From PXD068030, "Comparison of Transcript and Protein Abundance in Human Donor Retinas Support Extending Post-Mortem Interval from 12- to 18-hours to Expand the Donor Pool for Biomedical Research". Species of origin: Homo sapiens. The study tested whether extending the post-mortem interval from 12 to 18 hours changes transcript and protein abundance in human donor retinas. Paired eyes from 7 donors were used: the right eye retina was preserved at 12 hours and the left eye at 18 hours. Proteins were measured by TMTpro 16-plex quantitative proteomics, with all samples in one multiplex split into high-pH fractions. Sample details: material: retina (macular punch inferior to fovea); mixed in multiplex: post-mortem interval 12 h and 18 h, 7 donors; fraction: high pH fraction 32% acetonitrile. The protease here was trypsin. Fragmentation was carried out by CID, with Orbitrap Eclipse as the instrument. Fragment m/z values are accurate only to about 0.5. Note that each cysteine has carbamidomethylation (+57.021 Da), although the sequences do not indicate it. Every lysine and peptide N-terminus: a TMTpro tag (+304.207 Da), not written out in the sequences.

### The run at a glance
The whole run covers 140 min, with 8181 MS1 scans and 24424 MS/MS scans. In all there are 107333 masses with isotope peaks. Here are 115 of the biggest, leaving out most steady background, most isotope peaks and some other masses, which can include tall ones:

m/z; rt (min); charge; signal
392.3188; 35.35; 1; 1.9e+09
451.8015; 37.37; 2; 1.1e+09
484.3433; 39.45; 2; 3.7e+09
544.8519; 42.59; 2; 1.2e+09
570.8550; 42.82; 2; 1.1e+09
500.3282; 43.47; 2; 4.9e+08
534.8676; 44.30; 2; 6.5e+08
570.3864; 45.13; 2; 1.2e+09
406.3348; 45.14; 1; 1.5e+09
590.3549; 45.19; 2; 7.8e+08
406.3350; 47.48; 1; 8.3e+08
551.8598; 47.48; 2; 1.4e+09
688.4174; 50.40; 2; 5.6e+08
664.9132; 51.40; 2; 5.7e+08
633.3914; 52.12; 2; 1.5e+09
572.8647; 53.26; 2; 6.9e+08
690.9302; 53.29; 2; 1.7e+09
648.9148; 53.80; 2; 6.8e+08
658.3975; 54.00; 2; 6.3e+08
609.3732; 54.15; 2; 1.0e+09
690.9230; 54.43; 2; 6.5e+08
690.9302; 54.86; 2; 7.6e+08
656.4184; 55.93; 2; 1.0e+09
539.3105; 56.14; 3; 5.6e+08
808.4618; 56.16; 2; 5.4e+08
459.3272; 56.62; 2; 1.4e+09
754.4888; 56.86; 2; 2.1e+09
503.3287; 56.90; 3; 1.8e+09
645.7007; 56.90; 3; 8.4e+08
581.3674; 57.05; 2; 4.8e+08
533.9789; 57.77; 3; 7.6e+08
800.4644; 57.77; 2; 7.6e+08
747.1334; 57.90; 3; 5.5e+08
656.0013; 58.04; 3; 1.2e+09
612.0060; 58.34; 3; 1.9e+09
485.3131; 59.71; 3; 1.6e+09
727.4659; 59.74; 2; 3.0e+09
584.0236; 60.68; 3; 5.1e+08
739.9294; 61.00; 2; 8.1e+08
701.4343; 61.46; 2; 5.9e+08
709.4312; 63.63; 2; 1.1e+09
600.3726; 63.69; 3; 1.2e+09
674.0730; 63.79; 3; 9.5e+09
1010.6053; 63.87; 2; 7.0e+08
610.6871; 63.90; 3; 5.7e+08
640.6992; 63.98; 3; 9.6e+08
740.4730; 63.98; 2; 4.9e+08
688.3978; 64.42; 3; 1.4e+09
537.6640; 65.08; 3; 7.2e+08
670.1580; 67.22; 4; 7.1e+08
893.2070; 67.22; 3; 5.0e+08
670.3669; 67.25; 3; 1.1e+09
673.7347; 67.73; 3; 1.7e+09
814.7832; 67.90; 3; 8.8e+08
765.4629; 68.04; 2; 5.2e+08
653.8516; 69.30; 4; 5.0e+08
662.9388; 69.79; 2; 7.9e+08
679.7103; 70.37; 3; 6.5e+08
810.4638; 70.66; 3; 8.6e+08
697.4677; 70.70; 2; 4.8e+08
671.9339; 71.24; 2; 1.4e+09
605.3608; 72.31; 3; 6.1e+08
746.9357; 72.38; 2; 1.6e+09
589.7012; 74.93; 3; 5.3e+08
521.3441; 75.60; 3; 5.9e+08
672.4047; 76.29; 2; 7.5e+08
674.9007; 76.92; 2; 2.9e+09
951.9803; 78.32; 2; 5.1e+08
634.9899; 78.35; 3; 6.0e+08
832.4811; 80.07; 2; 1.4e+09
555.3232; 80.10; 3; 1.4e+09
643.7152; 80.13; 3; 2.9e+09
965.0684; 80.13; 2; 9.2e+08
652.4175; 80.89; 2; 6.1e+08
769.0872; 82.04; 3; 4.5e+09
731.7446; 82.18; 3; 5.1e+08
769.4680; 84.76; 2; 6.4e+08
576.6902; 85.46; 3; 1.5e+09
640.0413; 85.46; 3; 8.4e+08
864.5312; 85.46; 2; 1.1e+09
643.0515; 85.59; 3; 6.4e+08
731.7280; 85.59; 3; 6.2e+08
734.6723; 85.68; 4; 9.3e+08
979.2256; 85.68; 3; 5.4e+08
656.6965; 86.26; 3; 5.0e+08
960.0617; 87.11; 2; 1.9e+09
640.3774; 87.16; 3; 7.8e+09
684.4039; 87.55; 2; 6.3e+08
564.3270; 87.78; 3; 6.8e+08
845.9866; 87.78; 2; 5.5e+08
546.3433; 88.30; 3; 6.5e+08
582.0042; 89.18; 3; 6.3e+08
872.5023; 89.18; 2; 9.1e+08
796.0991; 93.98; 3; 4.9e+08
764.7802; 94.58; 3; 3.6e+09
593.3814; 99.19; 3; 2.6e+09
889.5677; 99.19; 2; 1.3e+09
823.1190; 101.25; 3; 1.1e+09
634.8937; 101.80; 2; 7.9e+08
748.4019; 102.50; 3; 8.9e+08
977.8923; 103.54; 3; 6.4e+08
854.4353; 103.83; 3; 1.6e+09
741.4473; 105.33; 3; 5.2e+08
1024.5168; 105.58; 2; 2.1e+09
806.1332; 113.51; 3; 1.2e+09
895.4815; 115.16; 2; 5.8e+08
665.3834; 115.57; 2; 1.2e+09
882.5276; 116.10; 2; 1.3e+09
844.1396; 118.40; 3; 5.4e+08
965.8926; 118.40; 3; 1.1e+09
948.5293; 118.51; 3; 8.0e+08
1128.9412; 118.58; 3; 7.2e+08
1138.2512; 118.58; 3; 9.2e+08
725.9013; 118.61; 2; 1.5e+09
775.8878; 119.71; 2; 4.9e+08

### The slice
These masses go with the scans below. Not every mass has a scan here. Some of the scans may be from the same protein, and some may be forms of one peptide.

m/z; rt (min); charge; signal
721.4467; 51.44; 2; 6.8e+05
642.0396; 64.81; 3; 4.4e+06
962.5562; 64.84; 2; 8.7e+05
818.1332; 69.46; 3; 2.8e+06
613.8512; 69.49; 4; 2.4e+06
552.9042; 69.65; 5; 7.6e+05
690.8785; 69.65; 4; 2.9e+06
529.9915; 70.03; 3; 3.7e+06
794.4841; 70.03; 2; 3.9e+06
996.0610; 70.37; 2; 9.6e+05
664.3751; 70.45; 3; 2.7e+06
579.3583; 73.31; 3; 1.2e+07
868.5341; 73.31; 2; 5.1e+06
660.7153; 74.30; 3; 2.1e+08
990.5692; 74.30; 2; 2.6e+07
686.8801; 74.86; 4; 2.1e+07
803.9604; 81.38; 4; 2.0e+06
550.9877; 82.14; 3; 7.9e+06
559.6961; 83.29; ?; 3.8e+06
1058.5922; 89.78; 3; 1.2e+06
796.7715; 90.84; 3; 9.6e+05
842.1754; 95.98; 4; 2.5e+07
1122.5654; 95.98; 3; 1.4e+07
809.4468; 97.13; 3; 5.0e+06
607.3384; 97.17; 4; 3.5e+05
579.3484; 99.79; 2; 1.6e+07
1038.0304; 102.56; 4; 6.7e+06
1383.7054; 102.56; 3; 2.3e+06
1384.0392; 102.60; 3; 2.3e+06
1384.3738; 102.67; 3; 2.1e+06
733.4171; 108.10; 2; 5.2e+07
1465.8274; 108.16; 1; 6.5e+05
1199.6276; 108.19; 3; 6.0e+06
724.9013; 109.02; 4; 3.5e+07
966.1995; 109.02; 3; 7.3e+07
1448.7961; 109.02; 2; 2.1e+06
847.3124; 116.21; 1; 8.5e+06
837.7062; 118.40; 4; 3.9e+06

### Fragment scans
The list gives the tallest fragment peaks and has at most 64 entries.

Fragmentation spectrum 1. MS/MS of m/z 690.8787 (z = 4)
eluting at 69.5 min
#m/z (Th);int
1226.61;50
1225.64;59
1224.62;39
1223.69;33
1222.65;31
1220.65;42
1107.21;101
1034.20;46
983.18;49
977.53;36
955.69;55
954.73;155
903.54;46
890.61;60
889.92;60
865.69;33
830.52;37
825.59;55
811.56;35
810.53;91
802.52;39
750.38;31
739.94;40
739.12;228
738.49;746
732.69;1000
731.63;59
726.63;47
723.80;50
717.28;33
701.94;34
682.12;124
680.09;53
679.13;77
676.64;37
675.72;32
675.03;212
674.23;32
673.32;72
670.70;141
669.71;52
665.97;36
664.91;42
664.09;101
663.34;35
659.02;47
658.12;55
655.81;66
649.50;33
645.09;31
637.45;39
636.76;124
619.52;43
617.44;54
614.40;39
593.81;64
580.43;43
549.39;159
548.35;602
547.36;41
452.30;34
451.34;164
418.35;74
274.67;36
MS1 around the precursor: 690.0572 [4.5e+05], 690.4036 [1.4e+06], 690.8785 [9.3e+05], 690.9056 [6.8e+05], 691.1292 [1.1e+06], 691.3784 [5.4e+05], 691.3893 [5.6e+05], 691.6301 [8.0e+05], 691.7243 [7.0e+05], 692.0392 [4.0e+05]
Matched peaks:
  451.34 y1
  452.30 y1 isotope
  548.35 y2
  549.39 y2 isotope
  636.76 b11^3
  663.34 y9^2
  738.49 b14^3
  825.59 b9^2
  954.73 b11^2
  983.18 b12^2
  1107.21 b14^2
  1224.62 y8
Possible identities:
- KLMHMADTIEEGTM[Oxidation]PK - strong

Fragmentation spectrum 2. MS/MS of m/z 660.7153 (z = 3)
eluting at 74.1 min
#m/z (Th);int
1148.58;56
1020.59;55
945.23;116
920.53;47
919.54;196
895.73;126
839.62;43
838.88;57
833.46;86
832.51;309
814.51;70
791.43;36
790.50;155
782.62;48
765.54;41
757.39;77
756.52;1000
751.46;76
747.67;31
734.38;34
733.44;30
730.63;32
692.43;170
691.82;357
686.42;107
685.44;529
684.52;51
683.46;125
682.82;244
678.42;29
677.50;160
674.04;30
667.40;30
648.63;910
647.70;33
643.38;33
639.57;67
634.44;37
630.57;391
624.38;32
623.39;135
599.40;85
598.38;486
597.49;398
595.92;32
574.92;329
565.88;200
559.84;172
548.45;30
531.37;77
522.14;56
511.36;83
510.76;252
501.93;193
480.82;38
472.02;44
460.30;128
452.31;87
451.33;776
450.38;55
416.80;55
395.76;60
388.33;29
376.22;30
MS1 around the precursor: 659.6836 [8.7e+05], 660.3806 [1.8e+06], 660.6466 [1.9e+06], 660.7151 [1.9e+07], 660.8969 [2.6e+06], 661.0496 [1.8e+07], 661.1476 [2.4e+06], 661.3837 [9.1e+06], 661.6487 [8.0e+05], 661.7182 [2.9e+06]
Matched peaks:
  416.80 y4^2
  451.33 y1
  452.31 y1 isotope
  460.30 b6^2
  480.82 y5^2
  501.93 b7-H2O^2
  510.76 b7^2
  531.37 y6^2
  565.88 b8-H2O^2
  574.92 b8^2
  595.92 y7^2
  598.38 y2
  599.40 y2 isotope
  648.63 b9^2
  667.40 y3-H2O
  677.50 b4
  678.42 b4 isotope
  682.82 b10-H2O^2
  685.44 y3
  686.42 y3 isotope
  691.82 b10^2
  756.52 b11-H2O^2
  765.54 b11^2
  790.50 b5
  791.43 b5 isotope
  814.51 y4-H2O
  832.51 y4
  833.46 y4 isotope
  919.54 b6
  920.53 b6 isotope
  1020.59 b7
  1148.58 b8
Possible identities:
- TTGIIETQFSFK - very strong

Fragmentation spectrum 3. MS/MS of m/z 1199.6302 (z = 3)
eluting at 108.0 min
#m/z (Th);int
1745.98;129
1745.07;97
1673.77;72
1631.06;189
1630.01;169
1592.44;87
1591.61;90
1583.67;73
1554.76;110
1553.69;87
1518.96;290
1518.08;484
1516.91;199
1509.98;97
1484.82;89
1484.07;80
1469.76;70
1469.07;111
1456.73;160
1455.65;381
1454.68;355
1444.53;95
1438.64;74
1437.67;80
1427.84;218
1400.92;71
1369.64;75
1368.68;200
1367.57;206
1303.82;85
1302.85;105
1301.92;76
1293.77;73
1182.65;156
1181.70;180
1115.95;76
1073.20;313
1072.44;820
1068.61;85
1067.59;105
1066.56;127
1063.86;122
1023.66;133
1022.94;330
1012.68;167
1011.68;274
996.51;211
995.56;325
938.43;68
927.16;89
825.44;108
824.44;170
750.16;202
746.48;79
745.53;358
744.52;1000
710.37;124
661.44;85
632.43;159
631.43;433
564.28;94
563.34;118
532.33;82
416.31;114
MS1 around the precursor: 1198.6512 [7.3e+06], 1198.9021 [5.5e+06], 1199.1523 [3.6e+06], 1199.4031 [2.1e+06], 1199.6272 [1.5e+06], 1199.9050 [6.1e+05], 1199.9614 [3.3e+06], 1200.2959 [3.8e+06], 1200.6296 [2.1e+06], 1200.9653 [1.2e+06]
Matched peaks:
  416.31 y3
  532.33 b2
  563.34 y4
  631.43 b3
  632.43 b3 isotope
  710.37 y5
  744.52 b4
  745.53 b4 isotope
  824.44 y6
  825.44 y6 isotope
  927.16 y17^2
  938.43 y7
  995.56 y8
  996.51 y8 isotope
  1011.68 b7
  1012.68 b7 isotope
  1022.94 b17^2
  1066.56 y9
  1067.59 y9 isotope
  1072.44 b18^2
  1115.95 b19^2
  1181.70 y10
  1182.65 y10 isotope
  1293.77 y24^2
  1301.92 b23^2
  1302.85 b10
  1303.82 b10 isotope
  1367.57 y12
  1368.68 y12 isotope
  1437.67 y13-NH3
  1438.64 y13-NH3 isotope
  1444.53 b26^2
  1454.68 y13
  1455.65 y13 isotope
  1484.07 y28^2
  1516.91 b12
  1518.08 b27^2
  1553.69 y14
  1591.61 b28^2
  1630.01 b13
  1631.06 b13 isotope
  1745.07 b14
  1745.98 b14 isotope
Possible identities:
- NLVLPGIGSFTIIDGNQVSGEDAGNNFFLQR - very strong

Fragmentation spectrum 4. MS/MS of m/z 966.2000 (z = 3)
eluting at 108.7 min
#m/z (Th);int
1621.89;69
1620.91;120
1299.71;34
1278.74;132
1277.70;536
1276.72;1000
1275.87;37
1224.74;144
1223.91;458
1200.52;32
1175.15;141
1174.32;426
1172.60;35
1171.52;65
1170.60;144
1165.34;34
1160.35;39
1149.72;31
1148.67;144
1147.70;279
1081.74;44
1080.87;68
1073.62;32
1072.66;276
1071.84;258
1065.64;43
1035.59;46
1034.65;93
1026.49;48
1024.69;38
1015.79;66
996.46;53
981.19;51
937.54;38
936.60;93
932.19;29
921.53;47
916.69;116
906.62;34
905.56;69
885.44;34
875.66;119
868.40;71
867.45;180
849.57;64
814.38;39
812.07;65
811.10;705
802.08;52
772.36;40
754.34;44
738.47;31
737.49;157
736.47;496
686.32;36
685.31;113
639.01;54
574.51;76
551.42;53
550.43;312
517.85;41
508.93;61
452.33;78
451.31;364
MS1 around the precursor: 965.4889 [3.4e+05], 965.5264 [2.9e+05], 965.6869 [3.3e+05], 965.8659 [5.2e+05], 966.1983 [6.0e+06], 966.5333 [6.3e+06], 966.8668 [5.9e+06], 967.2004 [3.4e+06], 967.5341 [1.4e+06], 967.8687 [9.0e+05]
Matched peaks:
  451.31 y1
  452.33 y1 isotope
  550.43 y2
  551.42 y2 isotope
  736.47 y3
  737.49 y3 isotope
  802.08 y11-H2O^2
  811.10 y11^2
  849.57 y4
  875.66 y12^2
  916.69 b13^2
  921.53 b5
  932.19 y13^2
  936.60 y5
  937.54 y5 isotope
  981.19 b14^2
  1024.69 b15^2
  1034.65 b6
  1035.59 b6 isotope
  1065.64 y6
  1147.70 b7
  1148.67 b7 isotope
  1174.32 b17^2
  1223.91 b18^2
  1276.72 b8
  1277.70 b8 isotope
  1620.91 y11
  1621.89 y11 isotope
Possible identities:
- LLCETLLEPGCQLESLWVK - very strong

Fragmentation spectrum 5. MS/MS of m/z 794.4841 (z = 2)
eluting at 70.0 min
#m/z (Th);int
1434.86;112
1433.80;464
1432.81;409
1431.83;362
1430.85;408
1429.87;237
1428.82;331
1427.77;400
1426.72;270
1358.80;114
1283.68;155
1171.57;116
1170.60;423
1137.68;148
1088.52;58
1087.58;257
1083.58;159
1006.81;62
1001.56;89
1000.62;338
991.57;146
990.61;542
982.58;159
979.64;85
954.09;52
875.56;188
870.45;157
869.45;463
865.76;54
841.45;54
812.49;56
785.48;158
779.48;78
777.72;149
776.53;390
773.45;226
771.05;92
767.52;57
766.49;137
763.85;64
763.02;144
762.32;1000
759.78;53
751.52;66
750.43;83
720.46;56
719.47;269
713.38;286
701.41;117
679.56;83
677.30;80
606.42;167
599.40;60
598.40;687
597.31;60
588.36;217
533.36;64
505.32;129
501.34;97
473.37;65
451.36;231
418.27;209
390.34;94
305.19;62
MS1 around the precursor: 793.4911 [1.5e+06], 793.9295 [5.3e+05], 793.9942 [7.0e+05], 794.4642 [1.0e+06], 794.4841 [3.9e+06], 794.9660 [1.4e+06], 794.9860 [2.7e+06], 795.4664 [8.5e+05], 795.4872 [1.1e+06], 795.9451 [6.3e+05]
Matched peaks:
  390.34 a1
  418.27 b1
  451.36 y1
  505.32 b2
  533.36 y7-H2O^2
  588.36 b3-H2O
  598.40 y2
  599.40 y2 isotope
  606.42 b3
  701.41 b4-H2O
  713.38 y3
  719.47 b4
  720.46 b4 isotope
  776.53 b5
  777.72 b5 isotope
  785.48 prec-H2O^2
  812.49 y4
  869.45 y5
  870.45 y5 isotope
  875.56 b6
  982.58 y6
  990.61 b7
  991.57 b7 isotope
  1083.58 y7
  1137.68 b8
  1170.60 y8
  1171.57 y8 isotope
Possible identities:
- ISTIGVDFK - very strong

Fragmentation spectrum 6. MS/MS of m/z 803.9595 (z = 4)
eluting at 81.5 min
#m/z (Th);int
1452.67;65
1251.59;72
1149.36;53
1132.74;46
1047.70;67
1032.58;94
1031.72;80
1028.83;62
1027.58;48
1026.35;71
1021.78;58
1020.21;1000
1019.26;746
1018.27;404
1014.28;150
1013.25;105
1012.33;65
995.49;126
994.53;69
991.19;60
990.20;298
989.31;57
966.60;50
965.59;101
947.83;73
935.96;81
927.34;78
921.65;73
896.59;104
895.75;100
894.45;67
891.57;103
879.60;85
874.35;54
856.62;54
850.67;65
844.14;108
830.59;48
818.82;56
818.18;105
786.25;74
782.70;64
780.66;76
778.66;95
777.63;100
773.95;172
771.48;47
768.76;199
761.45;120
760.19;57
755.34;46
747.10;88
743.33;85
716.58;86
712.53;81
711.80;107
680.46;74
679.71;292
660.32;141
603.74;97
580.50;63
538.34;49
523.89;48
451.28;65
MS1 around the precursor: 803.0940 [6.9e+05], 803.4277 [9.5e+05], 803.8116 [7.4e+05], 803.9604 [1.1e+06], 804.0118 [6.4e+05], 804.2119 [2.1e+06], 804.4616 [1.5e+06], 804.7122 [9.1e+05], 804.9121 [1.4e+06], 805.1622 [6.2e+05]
Matched peaks:
  451.28 y1
  580.50 y2
  711.80 b7^2
  716.58 y10^2
  743.33 b4-H2O
  761.45 b4
  777.63 b8^2
  818.18 y16^3 or b9-H2O^2
  830.59 y12^2
  891.57 b10^2
  895.75 y5 or y13^2
  995.49 b12-H2O^2
Possible identities:
- EVLDKNDMVELLGPRPFAEK - very strong

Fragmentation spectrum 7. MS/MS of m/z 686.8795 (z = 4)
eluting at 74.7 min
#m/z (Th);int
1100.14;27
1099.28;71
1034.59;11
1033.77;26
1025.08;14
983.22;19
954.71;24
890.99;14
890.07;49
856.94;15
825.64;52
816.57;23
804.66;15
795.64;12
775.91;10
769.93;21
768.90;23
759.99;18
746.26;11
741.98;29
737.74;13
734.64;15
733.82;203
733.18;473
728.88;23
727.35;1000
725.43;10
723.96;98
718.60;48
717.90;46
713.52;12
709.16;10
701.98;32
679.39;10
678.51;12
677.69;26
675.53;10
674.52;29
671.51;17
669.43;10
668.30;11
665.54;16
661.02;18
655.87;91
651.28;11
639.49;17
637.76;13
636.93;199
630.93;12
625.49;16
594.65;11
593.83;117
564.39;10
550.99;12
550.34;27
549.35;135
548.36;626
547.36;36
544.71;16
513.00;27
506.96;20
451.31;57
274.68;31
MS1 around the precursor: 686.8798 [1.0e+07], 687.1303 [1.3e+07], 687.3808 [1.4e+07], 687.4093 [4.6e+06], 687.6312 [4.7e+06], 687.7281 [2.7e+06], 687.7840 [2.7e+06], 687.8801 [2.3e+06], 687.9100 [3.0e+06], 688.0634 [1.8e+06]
Against scan 1, the neutral mass is about 16.00 Da lighter. Recurring here: scan 1's b9^2, b11^2, b11^3, y1 and y2. Moved by the same mass, divided by the ion's charge: that scan's b14^2 to 1099.28, b14^3 to 733.18.
Matched peaks:
  274.68 y2^2
  451.31 y1
  548.36 y2
  549.35 y2 isotope
  593.83 b10^3
  636.93 b11^3
  718.60 b7^2
  733.18 b14^3
  768.90 b8^2
  816.57 b9-H2O^2
  825.64 b9^2
  890.07 b10^2
  954.71 b11^2
  1033.77 b13^2
  1099.28 b14^2
Possible identities:
- KLMHMADTIEEGTMPK - very strong

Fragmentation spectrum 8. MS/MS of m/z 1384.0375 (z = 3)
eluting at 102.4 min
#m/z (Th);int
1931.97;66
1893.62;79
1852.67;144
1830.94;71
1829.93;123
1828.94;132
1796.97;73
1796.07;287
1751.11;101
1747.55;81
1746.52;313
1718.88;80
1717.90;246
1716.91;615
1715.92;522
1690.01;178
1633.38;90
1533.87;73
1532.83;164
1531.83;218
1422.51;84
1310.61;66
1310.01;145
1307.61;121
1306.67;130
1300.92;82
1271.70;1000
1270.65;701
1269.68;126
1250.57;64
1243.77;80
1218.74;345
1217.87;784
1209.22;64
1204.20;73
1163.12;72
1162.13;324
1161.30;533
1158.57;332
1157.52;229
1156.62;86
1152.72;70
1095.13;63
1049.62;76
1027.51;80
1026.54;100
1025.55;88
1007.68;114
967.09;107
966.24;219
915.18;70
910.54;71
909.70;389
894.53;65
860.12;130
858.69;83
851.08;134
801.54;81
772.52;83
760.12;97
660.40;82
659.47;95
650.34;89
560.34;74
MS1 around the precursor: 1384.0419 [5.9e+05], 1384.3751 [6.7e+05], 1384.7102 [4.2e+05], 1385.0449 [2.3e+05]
Matched peaks:
  560.34 y5
  650.34 b3
  659.47 y6
  760.12 b11^2
  772.52 y7
  860.12 b13^2
  894.53 b5
  909.70 b14^2
  966.24 b15^2
  1007.68 y19-H2O^2 or b16-H2O^2
  1161.30 b19^2
  1217.87 b20^2
  1250.57 y11
  1300.92 b22-H2O^2
  1306.67 b9
  1310.01 b22^2
  1422.51 b24^2
  1633.38 b28^2
  1690.01 b29^2
  1716.91 y16
  1717.90 y16 isotope
  1746.52 b30^2
  1751.11 y33^2
  1796.07 b31^2
  1852.67 b32^2
Possible identities:
- VMDMLHSMGPDTVVITSSDLPSPQGSN[Deamidated]YLIVLGSQR - weak
- VMDMLHSMGPDTVVITSSDLPSPQ[Deamidated]GSNYLIVLGSQR - very weak

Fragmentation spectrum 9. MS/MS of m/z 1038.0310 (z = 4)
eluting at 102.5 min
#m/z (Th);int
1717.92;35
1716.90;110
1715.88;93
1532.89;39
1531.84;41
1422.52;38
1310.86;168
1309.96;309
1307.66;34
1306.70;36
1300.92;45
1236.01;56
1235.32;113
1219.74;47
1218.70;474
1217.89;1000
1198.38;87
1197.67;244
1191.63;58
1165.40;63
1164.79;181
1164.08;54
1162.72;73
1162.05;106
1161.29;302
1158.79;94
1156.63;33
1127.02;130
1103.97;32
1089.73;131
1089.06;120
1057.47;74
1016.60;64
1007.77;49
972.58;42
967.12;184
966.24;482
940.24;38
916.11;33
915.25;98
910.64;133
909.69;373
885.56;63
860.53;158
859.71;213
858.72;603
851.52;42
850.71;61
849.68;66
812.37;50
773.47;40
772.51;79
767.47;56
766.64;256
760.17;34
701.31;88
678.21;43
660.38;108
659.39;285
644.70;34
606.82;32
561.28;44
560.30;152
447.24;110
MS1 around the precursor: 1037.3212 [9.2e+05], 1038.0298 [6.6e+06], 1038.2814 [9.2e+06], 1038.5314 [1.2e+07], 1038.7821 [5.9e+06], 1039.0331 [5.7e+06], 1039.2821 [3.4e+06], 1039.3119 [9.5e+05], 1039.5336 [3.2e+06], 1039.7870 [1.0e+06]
Matched peaks:
  447.24 y4
  560.30 y5
  561.28 y5 isotope
  659.39 y6
  660.38 y6 isotope
  766.64 y14^2
  772.51 y7
  773.47 y7 isotope
  858.72 y16^2
  885.56 y8
  909.69 b14^2
  915.25 y17^2
  966.24 b15^2
  972.58 y18^2
  1161.29 b19^2
  1162.72 y10
  1217.89 b20^2
  1309.96 b22^2
  1531.84 y14
  1532.89 y14 isotope
  1715.88 y16
  1716.90 y16 isotope
Possible identities:
- VMDMLHSMGPDTVVITSSDLPSPQGSNYLIVLGSQR - strong

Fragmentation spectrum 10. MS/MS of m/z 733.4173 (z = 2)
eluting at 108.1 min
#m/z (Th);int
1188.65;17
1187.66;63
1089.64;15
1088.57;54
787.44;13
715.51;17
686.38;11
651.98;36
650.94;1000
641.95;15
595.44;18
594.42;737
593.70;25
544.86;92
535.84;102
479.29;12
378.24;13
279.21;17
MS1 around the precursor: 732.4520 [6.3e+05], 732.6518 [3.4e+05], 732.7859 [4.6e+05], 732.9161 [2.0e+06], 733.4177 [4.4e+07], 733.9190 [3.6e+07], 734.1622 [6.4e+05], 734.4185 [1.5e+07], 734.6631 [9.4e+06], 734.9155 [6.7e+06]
Matched peaks:
  279.21 y2
  378.24 y3
  544.86 b7^2
  686.38 b3
  787.44 b4
  1088.57 b7
  1089.64 b7 isotope
  1187.66 b8
  1188.65 b8 isotope
Possible identities:
- YFATTSIVLF - strong

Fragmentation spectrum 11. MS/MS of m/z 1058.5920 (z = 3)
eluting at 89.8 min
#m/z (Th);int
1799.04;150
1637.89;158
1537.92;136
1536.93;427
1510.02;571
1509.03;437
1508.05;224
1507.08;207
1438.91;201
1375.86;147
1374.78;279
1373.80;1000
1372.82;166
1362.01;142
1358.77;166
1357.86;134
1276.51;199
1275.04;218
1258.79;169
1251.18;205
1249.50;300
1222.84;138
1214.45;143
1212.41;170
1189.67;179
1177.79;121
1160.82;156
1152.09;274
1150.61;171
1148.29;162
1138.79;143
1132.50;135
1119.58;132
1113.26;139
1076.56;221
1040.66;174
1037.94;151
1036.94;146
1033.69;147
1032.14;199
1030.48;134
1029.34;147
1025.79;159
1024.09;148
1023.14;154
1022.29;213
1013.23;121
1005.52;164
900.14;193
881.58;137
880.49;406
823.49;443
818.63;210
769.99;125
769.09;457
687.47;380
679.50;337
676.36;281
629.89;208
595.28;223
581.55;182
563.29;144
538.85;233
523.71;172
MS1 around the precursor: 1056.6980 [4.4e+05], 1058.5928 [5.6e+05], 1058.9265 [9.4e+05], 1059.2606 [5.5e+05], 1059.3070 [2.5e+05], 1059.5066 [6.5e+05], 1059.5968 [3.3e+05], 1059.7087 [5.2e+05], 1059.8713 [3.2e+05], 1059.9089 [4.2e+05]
Matched peaks:
  563.29 b2
  581.55 y4^2
  676.36 b3
  679.50 b10-H2O^2
  687.47 y6^2
  769.09 y7^2
  818.63 y8^2
  823.49 b4
  880.49 b5
  881.58 b5 isotope
  900.14 y9^2
  1040.66 y12-H2O^2
  1076.56 b7
  1138.79 y14-H2O^2
  1189.67 b8
  1373.80 y6
  1374.78 y6 isotope
  1536.93 y7
  1537.92 y7 isotope
  1637.89 b12
  1799.04 y9
Possible identities:
- EEIFGPVLSVYVYPDDKYK - very strong

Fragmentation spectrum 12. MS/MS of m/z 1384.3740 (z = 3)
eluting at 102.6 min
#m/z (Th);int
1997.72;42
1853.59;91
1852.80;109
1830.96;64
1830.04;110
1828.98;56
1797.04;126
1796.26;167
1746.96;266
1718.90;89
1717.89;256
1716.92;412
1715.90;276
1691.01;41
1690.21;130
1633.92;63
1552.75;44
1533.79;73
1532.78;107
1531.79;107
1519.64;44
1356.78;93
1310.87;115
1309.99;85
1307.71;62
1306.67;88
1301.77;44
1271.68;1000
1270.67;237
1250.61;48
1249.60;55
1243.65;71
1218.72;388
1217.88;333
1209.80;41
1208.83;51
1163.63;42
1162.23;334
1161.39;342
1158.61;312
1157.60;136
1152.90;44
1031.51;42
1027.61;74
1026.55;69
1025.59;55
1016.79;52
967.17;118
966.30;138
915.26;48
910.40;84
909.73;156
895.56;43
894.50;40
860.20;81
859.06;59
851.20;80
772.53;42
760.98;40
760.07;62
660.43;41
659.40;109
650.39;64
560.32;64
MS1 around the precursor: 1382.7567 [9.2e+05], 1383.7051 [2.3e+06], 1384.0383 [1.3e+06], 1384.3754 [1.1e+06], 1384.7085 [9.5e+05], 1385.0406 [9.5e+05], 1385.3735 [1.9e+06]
Matched peaks:
  560.32 y5
  650.39 b3
  659.40 y6
  660.43 y6 isotope
  760.07 b11^2
  772.53 y7
  860.20 b13^2
  894.50 b5
  909.73 b14^2
  915.26 y17^2
  966.30 b15^2
  1031.51 b6
  1157.60 y22-H2O^2
  1161.39 b19^2
  1208.83 b20-H2O^2
  1217.88 b20^2
  1306.67 y12 or b9
  1309.99 b22^2
  1531.79 y14
  1532.78 y14 isotope
  1715.90 y16
  1828.98 y17
Possible identities:
- VMDMLHSMGPDTVVITSSDLPSPQGSNYLIVLGSQR as its M+2 isotope - moderate
- VMDMLHSMGPDTVVITSSDLPSPQGSN[Deamidated]YLIVLGSQR as its M+1 isotope - very weak

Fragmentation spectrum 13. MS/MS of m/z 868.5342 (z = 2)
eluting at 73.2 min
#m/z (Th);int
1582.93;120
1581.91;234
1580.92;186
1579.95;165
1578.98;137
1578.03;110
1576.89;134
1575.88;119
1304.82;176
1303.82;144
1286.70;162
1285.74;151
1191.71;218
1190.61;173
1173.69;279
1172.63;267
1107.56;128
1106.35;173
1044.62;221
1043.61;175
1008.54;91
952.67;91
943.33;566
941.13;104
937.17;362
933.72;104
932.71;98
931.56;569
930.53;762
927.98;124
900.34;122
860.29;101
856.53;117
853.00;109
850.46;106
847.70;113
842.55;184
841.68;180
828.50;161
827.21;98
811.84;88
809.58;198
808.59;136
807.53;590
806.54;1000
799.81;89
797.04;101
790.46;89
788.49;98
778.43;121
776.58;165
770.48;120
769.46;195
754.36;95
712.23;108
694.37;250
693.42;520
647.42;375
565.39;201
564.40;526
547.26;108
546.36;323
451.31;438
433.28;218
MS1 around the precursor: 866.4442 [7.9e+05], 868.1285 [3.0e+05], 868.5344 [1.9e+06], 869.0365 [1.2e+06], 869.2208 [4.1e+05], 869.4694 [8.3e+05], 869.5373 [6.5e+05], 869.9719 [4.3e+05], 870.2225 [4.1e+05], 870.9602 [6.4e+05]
Matched peaks:
  433.28 b1
  451.31 y1
  546.36 b2
  547.26 b2 isotope
  564.40 y2
  565.39 y2 isotope
  693.42 b3
  694.37 b3 isotope
  776.58 y4
  778.43 a4
  788.49 b4-H2O
  806.54 b4
  807.53 b4 isotope
  856.53 y5-NH3
  930.53 y6
  931.56 y6 isotope
  1043.61 y7
  1172.63 b8
  1173.69 y8-NH3
  1190.61 y8
  1285.74 b9
  1303.82 y9
Possible identities:
- QIFIGPPDIK - strong

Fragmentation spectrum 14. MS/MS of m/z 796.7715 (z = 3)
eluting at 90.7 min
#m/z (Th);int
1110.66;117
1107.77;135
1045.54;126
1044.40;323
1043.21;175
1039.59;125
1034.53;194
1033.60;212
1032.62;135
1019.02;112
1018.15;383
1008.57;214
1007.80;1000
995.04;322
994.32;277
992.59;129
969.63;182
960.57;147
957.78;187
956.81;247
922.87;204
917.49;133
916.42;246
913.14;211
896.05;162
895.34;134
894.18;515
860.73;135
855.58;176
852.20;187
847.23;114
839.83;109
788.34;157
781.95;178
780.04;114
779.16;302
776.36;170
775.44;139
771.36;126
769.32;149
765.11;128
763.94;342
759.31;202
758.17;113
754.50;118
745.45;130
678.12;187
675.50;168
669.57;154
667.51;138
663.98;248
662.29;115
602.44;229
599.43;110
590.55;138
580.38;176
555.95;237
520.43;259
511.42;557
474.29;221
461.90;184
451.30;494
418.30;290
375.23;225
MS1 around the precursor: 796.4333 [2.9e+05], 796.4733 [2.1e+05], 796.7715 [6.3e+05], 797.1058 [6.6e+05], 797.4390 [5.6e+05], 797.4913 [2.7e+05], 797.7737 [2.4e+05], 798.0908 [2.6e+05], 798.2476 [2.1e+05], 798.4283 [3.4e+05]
Matched peaks:
  375.23 y3
  418.30 b1
  474.29 y4
  555.95 b9^2
  599.43 b10^2
  602.44 y5
  675.50 y11^2
  754.50 a5
  771.36 y6-NH3
  775.44 y13^2
  788.34 y6
  860.73 y15^2
  894.18 b14^2
  916.42 y7
  917.49 y7 isotope
  1007.80 b16^2
  1039.59 b8
  1043.21 b17^2
  1044.40 y8
  1045.54 y8 isotope
  1107.77 b18^2
  1110.66 b9
Possible identities:
- LPGPLGTVASFQQWQVAER - very strong

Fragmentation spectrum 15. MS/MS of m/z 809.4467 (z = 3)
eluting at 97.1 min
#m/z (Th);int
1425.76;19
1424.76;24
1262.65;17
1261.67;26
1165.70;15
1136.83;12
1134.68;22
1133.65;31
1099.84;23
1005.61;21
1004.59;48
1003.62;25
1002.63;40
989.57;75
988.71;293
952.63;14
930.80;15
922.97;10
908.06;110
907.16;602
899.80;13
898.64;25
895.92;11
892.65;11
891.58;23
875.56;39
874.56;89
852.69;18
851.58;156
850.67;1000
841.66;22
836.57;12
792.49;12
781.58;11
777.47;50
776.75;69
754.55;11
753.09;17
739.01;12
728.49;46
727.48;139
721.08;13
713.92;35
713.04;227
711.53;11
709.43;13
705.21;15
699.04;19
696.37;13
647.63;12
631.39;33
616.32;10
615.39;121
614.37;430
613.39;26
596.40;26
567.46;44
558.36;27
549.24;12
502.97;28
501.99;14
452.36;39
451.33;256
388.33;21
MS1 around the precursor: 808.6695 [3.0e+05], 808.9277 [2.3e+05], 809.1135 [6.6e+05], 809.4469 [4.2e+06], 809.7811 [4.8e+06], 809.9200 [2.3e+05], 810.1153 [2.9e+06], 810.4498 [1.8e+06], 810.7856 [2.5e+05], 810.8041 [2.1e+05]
Matched peaks:
  451.33 y1
  452.36 y1 isotope
  502.97 b7^2
  558.36 b3
  567.46 b8^2
  596.40 y2-H2O
  614.37 y2
  615.39 y2 isotope
  631.39 b9^2
  713.04 b10^2
  727.48 y3
  728.49 y3 isotope
  841.66 b12-H2O^2
  850.67 b12^2
  874.56 y4
  875.56 y4 isotope
  891.58 b6
  892.65 b6 isotope
  907.16 b13^2
  988.71 b14^2
  1002.63 y5
  1003.62 y5 isotope
  1004.59 b7
  1005.61 b7 isotope
  1133.65 b8
  1134.68 b8 isotope
  1261.67 b9
  1262.65 b9 isotope
  1424.76 b10
  1425.76 b10 isotope
Possible identities:
- PGVFADIEQYQFLYK - very strong

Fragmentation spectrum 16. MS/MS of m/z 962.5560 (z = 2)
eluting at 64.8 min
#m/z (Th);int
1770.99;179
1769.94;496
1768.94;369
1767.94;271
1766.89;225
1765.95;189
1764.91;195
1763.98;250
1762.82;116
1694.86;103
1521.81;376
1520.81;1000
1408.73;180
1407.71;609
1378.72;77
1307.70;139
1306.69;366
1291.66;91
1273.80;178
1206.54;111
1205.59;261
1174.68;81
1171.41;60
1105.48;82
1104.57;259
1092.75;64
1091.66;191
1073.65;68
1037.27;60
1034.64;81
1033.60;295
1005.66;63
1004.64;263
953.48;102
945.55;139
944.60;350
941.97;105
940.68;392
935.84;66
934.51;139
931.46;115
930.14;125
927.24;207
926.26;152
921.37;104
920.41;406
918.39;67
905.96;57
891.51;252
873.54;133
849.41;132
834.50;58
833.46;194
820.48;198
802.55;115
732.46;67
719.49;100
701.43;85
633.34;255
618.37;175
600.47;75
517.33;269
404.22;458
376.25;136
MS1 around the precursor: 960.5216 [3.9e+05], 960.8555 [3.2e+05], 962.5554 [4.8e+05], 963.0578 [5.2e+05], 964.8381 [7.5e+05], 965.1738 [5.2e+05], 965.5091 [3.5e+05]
Matched peaks:
  376.25 a1
  404.22 b1
  517.33 b2
  600.47 b3-H2O
  618.37 b3
  633.34 y6
  701.43 b4-H2O
  719.49 b4
  732.46 y7
  802.55 b5-H2O
  820.48 b5
  833.46 y8
  834.50 y8 isotope
  873.54 b6-H2O
  891.51 b6
  920.41 y9
  921.37 y9 isotope
  953.48 prec-H2O^2
  1004.64 b7
  1005.66 b7 isotope
  1033.60 y10
  1034.64 y10 isotope
  1073.65 b8-H2O
  1091.66 b8
  1092.75 b8 isotope
  1104.57 y11
  1105.48 y11 isotope
  1174.68 b9-H2O
  1205.59 y12
  1206.54 y12 isotope
  1273.80 b10-H2O
  1291.66 b10
  1306.69 y13
  1307.70 y13 isotope
  1378.72 b11
  1407.71 y14
  1408.73 y14 isotope
  1520.81 y15
  1521.81 y15 isotope
Possible identities:
- VLTTTALSTVSSGVQR - very strong

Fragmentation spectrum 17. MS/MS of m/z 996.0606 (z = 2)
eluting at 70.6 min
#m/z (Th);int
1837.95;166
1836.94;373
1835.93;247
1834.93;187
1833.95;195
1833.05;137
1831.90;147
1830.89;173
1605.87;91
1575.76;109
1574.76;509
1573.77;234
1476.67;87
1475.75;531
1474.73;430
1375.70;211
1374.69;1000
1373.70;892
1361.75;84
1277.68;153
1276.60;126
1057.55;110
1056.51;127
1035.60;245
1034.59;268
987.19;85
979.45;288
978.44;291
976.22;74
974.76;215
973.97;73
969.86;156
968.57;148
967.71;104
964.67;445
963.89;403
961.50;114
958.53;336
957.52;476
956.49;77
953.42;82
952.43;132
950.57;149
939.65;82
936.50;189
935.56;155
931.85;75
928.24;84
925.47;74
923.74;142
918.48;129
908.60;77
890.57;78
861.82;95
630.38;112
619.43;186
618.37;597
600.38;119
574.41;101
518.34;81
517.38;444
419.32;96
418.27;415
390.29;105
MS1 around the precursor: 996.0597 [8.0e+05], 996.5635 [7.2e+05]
Matched peaks:
  390.29 a1
  418.27 b1
  419.32 b1 isotope
  517.38 b2
  518.34 b2 isotope
  600.38 b3-H2O
  618.37 b3
  619.43 b3 isotope
  630.38 y5
  918.48 b6-NH3
  935.56 b6
  957.52 y8
  958.53 y8 isotope
  987.19 prec-H2O^2
  1034.59 b7
  1056.51 y9
  1276.60 y11
  1361.75 b10
  1373.70 y12
  1474.73 y13
  1573.77 y14
Possible identities:
- LVTPGYVPTEQDVLR - very strong

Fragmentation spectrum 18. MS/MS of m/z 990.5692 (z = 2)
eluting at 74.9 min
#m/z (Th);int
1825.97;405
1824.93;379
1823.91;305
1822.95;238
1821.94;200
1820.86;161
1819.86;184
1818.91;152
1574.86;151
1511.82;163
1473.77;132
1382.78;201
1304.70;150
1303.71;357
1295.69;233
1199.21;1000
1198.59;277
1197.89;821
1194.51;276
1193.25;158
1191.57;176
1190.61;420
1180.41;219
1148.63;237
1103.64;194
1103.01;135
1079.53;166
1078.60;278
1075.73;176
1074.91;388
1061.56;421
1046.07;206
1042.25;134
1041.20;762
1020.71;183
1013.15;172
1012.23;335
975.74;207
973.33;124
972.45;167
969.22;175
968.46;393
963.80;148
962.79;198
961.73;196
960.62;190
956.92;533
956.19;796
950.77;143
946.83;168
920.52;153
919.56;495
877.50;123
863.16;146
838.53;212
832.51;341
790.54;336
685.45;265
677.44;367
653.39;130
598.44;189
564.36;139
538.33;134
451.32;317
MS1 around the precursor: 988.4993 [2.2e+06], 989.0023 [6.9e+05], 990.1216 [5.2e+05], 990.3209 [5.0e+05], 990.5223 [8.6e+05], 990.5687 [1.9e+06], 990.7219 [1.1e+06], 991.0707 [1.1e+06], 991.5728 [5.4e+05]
The same neutral mass as scan 2, in a different charge state. Recurring here: scan 2's b5, b6, b7, b8, y1, y2, y3 and y4.
Matched peaks:
  451.32 y1
  564.36 b3
  598.44 y2
  677.44 b4
  685.45 y3
  790.54 b5
  832.51 y4
  919.56 b6
  920.52 b6 isotope
  960.62 y5
  1020.71 b7
  1061.56 y6
  1148.63 b8
  1190.61 y7
  1191.57 y7 isotope
  1295.69 b9
  1303.71 y8
  1304.70 y8 isotope
  1382.78 b10
  1473.77 y10
  1511.82 b11-H2O
  1574.86 y11
Possible identities:
- TTGIIETQFSFK - very strong

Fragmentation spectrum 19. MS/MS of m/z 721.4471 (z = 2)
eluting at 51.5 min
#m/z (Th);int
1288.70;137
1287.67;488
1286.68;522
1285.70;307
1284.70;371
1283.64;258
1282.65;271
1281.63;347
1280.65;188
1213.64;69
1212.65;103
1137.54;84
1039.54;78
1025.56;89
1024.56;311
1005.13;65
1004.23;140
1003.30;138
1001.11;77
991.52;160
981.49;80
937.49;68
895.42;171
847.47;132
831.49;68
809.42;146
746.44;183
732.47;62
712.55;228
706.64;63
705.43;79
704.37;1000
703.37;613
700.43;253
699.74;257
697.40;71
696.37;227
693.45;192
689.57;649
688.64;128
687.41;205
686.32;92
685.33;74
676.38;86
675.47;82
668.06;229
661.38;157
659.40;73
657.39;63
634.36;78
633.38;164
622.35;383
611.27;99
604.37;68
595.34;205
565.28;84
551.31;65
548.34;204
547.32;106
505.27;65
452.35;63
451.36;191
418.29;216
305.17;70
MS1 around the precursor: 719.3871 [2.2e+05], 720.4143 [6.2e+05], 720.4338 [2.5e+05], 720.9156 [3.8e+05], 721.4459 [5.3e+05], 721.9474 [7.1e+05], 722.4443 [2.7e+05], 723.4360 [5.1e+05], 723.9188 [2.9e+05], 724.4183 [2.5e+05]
Matched peaks:
  418.29 b1
  451.36 y1
  452.35 y1 isotope
  505.27 b2
  595.34 y3
  633.38 b3
  634.36 b3 isotope
  696.37 y4
  697.40 y4 isotope
  712.55 prec-H2O^2
  746.44 b4
  809.42 y5
  847.47 b5
  937.49 y6
  991.52 b7
  1024.56 y7
  1025.56 y7 isotope
Possible identities:
- LSQLTGSK - strong

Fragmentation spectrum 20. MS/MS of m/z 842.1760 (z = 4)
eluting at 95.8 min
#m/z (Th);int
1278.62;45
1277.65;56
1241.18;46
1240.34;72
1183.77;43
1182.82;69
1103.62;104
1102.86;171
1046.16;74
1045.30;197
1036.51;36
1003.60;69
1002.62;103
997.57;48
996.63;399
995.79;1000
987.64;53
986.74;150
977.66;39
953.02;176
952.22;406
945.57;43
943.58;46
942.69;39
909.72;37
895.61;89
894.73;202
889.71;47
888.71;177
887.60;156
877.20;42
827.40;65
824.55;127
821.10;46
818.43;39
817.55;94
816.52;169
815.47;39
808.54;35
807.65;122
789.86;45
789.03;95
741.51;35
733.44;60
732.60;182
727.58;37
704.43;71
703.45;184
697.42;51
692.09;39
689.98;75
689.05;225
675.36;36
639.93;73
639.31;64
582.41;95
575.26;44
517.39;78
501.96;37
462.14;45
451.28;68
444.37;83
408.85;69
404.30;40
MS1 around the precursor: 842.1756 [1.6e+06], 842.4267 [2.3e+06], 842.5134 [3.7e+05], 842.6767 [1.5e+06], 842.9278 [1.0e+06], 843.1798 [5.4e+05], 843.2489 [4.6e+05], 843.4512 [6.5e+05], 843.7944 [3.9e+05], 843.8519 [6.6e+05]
Matched peaks:
  404.30 b1
  444.37 b5^2
  517.39 b2
  689.05 b9^2
  697.42 y6
  703.45 b3
  704.43 b3 isotope
  727.58 y14^2
  732.60 b10^2
  789.03 y22^3
  807.65 y15^2
  816.52 b4
  817.55 b4 isotope
  887.60 b5
  888.71 y25^3
  894.73 y17^2
  952.22 y18^2
  986.74 y19-H2O^2
  995.79 y19^2
  1002.62 b6
  1003.60 b6 isotope
  1045.30 y20^2
  1102.86 y21^2
  1277.65 b8
Possible identities:
- VLWLADCDVSDSSCSSLAATLLANHSLR - very strong

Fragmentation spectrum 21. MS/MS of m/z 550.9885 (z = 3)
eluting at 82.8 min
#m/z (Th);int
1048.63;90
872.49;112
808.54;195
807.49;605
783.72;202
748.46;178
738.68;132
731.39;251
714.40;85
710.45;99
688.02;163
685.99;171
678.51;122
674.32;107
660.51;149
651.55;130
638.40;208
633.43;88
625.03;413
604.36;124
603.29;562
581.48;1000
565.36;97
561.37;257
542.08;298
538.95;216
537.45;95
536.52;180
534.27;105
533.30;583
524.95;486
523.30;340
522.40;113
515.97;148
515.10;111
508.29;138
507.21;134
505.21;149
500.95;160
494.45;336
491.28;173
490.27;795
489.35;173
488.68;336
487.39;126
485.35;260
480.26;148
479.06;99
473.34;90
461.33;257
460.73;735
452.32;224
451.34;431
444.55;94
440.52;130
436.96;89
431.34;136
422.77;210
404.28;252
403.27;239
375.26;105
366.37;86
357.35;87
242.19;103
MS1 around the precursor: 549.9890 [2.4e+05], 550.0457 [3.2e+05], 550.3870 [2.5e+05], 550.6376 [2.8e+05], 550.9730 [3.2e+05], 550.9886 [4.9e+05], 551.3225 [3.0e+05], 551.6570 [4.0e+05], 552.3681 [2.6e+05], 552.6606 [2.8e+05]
Matched peaks:
  366.37 y6^2
  403.27 y3
  422.77 y7^2
  460.73 b5^2
  487.39 y8^2
  490.27 y4
  491.28 y4 isotope
  515.97 b6-H2O^2
  524.95 b6^2
  565.36 b2
  581.48 b7^2
  603.29 y5
  604.36 y5 isotope
  625.03 b8^2
  678.51 b3
  714.40 y6-NH3
  731.39 y6
  807.49 b4
  808.54 b4 isotope
  1048.63 b6
Possible identities:
- FLLELQISNNR - very strong

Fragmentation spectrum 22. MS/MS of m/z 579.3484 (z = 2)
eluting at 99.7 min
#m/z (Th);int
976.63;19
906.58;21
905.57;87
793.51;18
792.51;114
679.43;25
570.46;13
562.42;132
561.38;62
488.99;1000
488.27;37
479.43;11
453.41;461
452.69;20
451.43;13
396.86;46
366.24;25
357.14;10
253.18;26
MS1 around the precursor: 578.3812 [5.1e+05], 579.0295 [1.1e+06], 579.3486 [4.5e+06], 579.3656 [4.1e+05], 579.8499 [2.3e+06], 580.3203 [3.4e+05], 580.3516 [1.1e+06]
Matched peaks:
  253.18 y2
  366.24 y3
  679.43 b3
  792.51 b4
  793.51 b4 isotope
  905.57 b5
  906.58 b5 isotope
  976.63 b6
Possible identities:
- NLFILAY - strong

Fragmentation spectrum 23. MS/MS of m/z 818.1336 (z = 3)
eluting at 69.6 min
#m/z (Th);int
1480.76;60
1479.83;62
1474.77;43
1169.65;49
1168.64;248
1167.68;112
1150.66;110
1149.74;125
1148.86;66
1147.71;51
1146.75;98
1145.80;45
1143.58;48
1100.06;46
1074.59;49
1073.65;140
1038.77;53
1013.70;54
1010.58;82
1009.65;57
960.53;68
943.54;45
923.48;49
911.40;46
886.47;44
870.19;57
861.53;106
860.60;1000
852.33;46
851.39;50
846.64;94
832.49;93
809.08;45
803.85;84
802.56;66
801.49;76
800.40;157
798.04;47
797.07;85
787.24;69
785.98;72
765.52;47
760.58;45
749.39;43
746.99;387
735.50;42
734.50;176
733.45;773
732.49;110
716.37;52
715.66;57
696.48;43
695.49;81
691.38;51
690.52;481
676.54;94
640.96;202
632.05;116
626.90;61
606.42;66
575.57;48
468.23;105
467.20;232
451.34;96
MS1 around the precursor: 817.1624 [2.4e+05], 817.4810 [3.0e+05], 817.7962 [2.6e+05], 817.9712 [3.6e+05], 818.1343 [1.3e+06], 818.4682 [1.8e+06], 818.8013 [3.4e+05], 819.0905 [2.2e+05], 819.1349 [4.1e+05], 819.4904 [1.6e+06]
Matched peaks:
  451.34 y1
  632.05 b8-H2O^2
  640.96 b8^2
  690.52 b9^2
  733.45 y4
  734.50 y4 isotope
  746.99 b10^2
  832.49 y5
  860.60 b12^2
  943.54 y6-NH3
  960.53 y6
  1073.65 y7
  1074.59 y7 isotope
  1143.58 b7
  1474.77 b10-H2O
Possible identities:
- AYFDLQTHVIQVPQGK - very strong

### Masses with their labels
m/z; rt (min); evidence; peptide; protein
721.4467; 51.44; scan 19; LSQLTGSK; CLASP2
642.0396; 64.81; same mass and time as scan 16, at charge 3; VLTTTALSTVSSGVQR; CLASP2
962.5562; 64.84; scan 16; VLTTTALSTVSSGVQR; CLASP2
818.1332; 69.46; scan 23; AYFDLQTHVIQVPQGK; PHF10
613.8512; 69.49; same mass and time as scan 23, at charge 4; AYFDLQTHVIQVPQGK; PHF10
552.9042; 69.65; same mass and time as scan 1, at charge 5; KLMHMADTIEEGTM[Oxidation]PK; GNAT1
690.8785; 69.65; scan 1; KLMHMADTIEEGTM[Oxidation]PK; GNAT1
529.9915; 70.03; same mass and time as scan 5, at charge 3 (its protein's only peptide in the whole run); ISTIGVDFK; RAB1A (or a close relative) (rests on one peptide)
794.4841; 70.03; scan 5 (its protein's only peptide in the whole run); ISTIGVDFK; RAB1A (or a close relative) (rests on one peptide)
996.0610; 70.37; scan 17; LVTPGYVPTEQDVLR; GNAT1
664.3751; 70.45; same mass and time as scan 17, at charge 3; LVTPGYVPTEQDVLR; GNAT1
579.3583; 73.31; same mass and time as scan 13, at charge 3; QIFIGPPDIK; AFG3L2
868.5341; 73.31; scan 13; QIFIGPPDIK; AFG3L2
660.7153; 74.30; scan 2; TTGIIETQFSFK; GNAT1 (or a close relative)
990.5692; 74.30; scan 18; TTGIIETQFSFK; GNAT1 (or a close relative)
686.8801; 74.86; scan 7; KLMHMADTIEEGTMPK; GNAT1
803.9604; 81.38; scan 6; EVLDKNDMVELLGPRPFAEK; AFG3L2
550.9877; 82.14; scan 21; FLLELQISNNR; RNH1
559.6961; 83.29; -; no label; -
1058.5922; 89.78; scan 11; EEIFGPVLSVYVYPDDKYK; ALDH4A1
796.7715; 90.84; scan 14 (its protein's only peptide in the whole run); LPGPLGTVASFQQWQVAER; PARP10 (rests on one peptide)
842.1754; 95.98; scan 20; VLWLADCDVSDSSCSSLAATLLANHSLR; RNH1
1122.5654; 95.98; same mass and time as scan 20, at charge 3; VLWLADCDVSDSSCSSLAATLLANHSLR; RNH1
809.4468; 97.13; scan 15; PGVFADIEQYQFLYK; PTPRZ1
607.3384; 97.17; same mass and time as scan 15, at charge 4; PGVFADIEQYQFLYK; PTPRZ1
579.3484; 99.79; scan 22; NLFILAY; ACSL3
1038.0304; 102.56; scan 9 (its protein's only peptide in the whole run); VMDMLHSMGPDTVVITSSDLPSPQGSNYLIVLGSQR; PDXK (rests on one peptide)
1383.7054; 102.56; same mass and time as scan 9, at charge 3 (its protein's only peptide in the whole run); VMDMLHSMGPDTVVITSSDLPSPQGSNYLIVLGSQR; PDXK (rests on one peptide)
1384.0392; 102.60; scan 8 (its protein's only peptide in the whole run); VMDMLHSMGPDTVVITSSDLPSPQGSN[Deamidated]YLIVLGSQR (uncertain); PDXK, if the peptide is right (rests on one peptide)
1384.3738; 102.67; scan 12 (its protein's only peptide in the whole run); VMDMLHSMGPDTVVITSSDLPSPQGSNYLIVLGSQR as its M+2 isotope (uncertain); PDXK (rests on one peptide)
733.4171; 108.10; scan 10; YFATTSIVLF; GNAT1
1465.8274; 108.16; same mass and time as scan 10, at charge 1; YFATTSIVLF; GNAT1
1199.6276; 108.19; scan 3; NLVLPGIGSFTIIDGNQVSGEDAGNNFFLQR; NAE1
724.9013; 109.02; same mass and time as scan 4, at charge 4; LLCETLLEPGCQLESLWVK; RNH1
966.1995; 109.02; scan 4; LLCETLLEPGCQLESLWVK; RNH1
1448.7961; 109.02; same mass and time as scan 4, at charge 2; LLCETLLEPGCQLESLWVK; RNH1
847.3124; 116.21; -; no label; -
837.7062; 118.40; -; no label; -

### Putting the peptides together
- Scans 1, 2, 7, 10, 17 and 18: 4 peptides of Guanine nucleotide-binding protein G(t) subunit alpha-1 (GNAT1, P11488). These scans cover residues 102-117, 158-172, 177-188 and 254-263 of its 350 residues. 1 of the peptides could also come from a close relative.
- Scans 4, 20 and 21: 3 peptides of Ribonuclease inhibitor (RNH1, P13489). These scans cover residues 303-321, 342-352 and 374-401 of its 461 residues.
- Scans 6 and 13: 2 peptides of Mitochondrial inner membrane m-AAA protease component AFG3L2 (AFG3L2, Q9Y4W6). These scans cover residues 472-481 and 734-753 of its 797 residues.
- Scans 16 and 19: 2 peptides of CLIP-associating protein 2 (CLASP2, O75122). These scans cover residues 467-482 and 1259-1266 of its 1294 residues.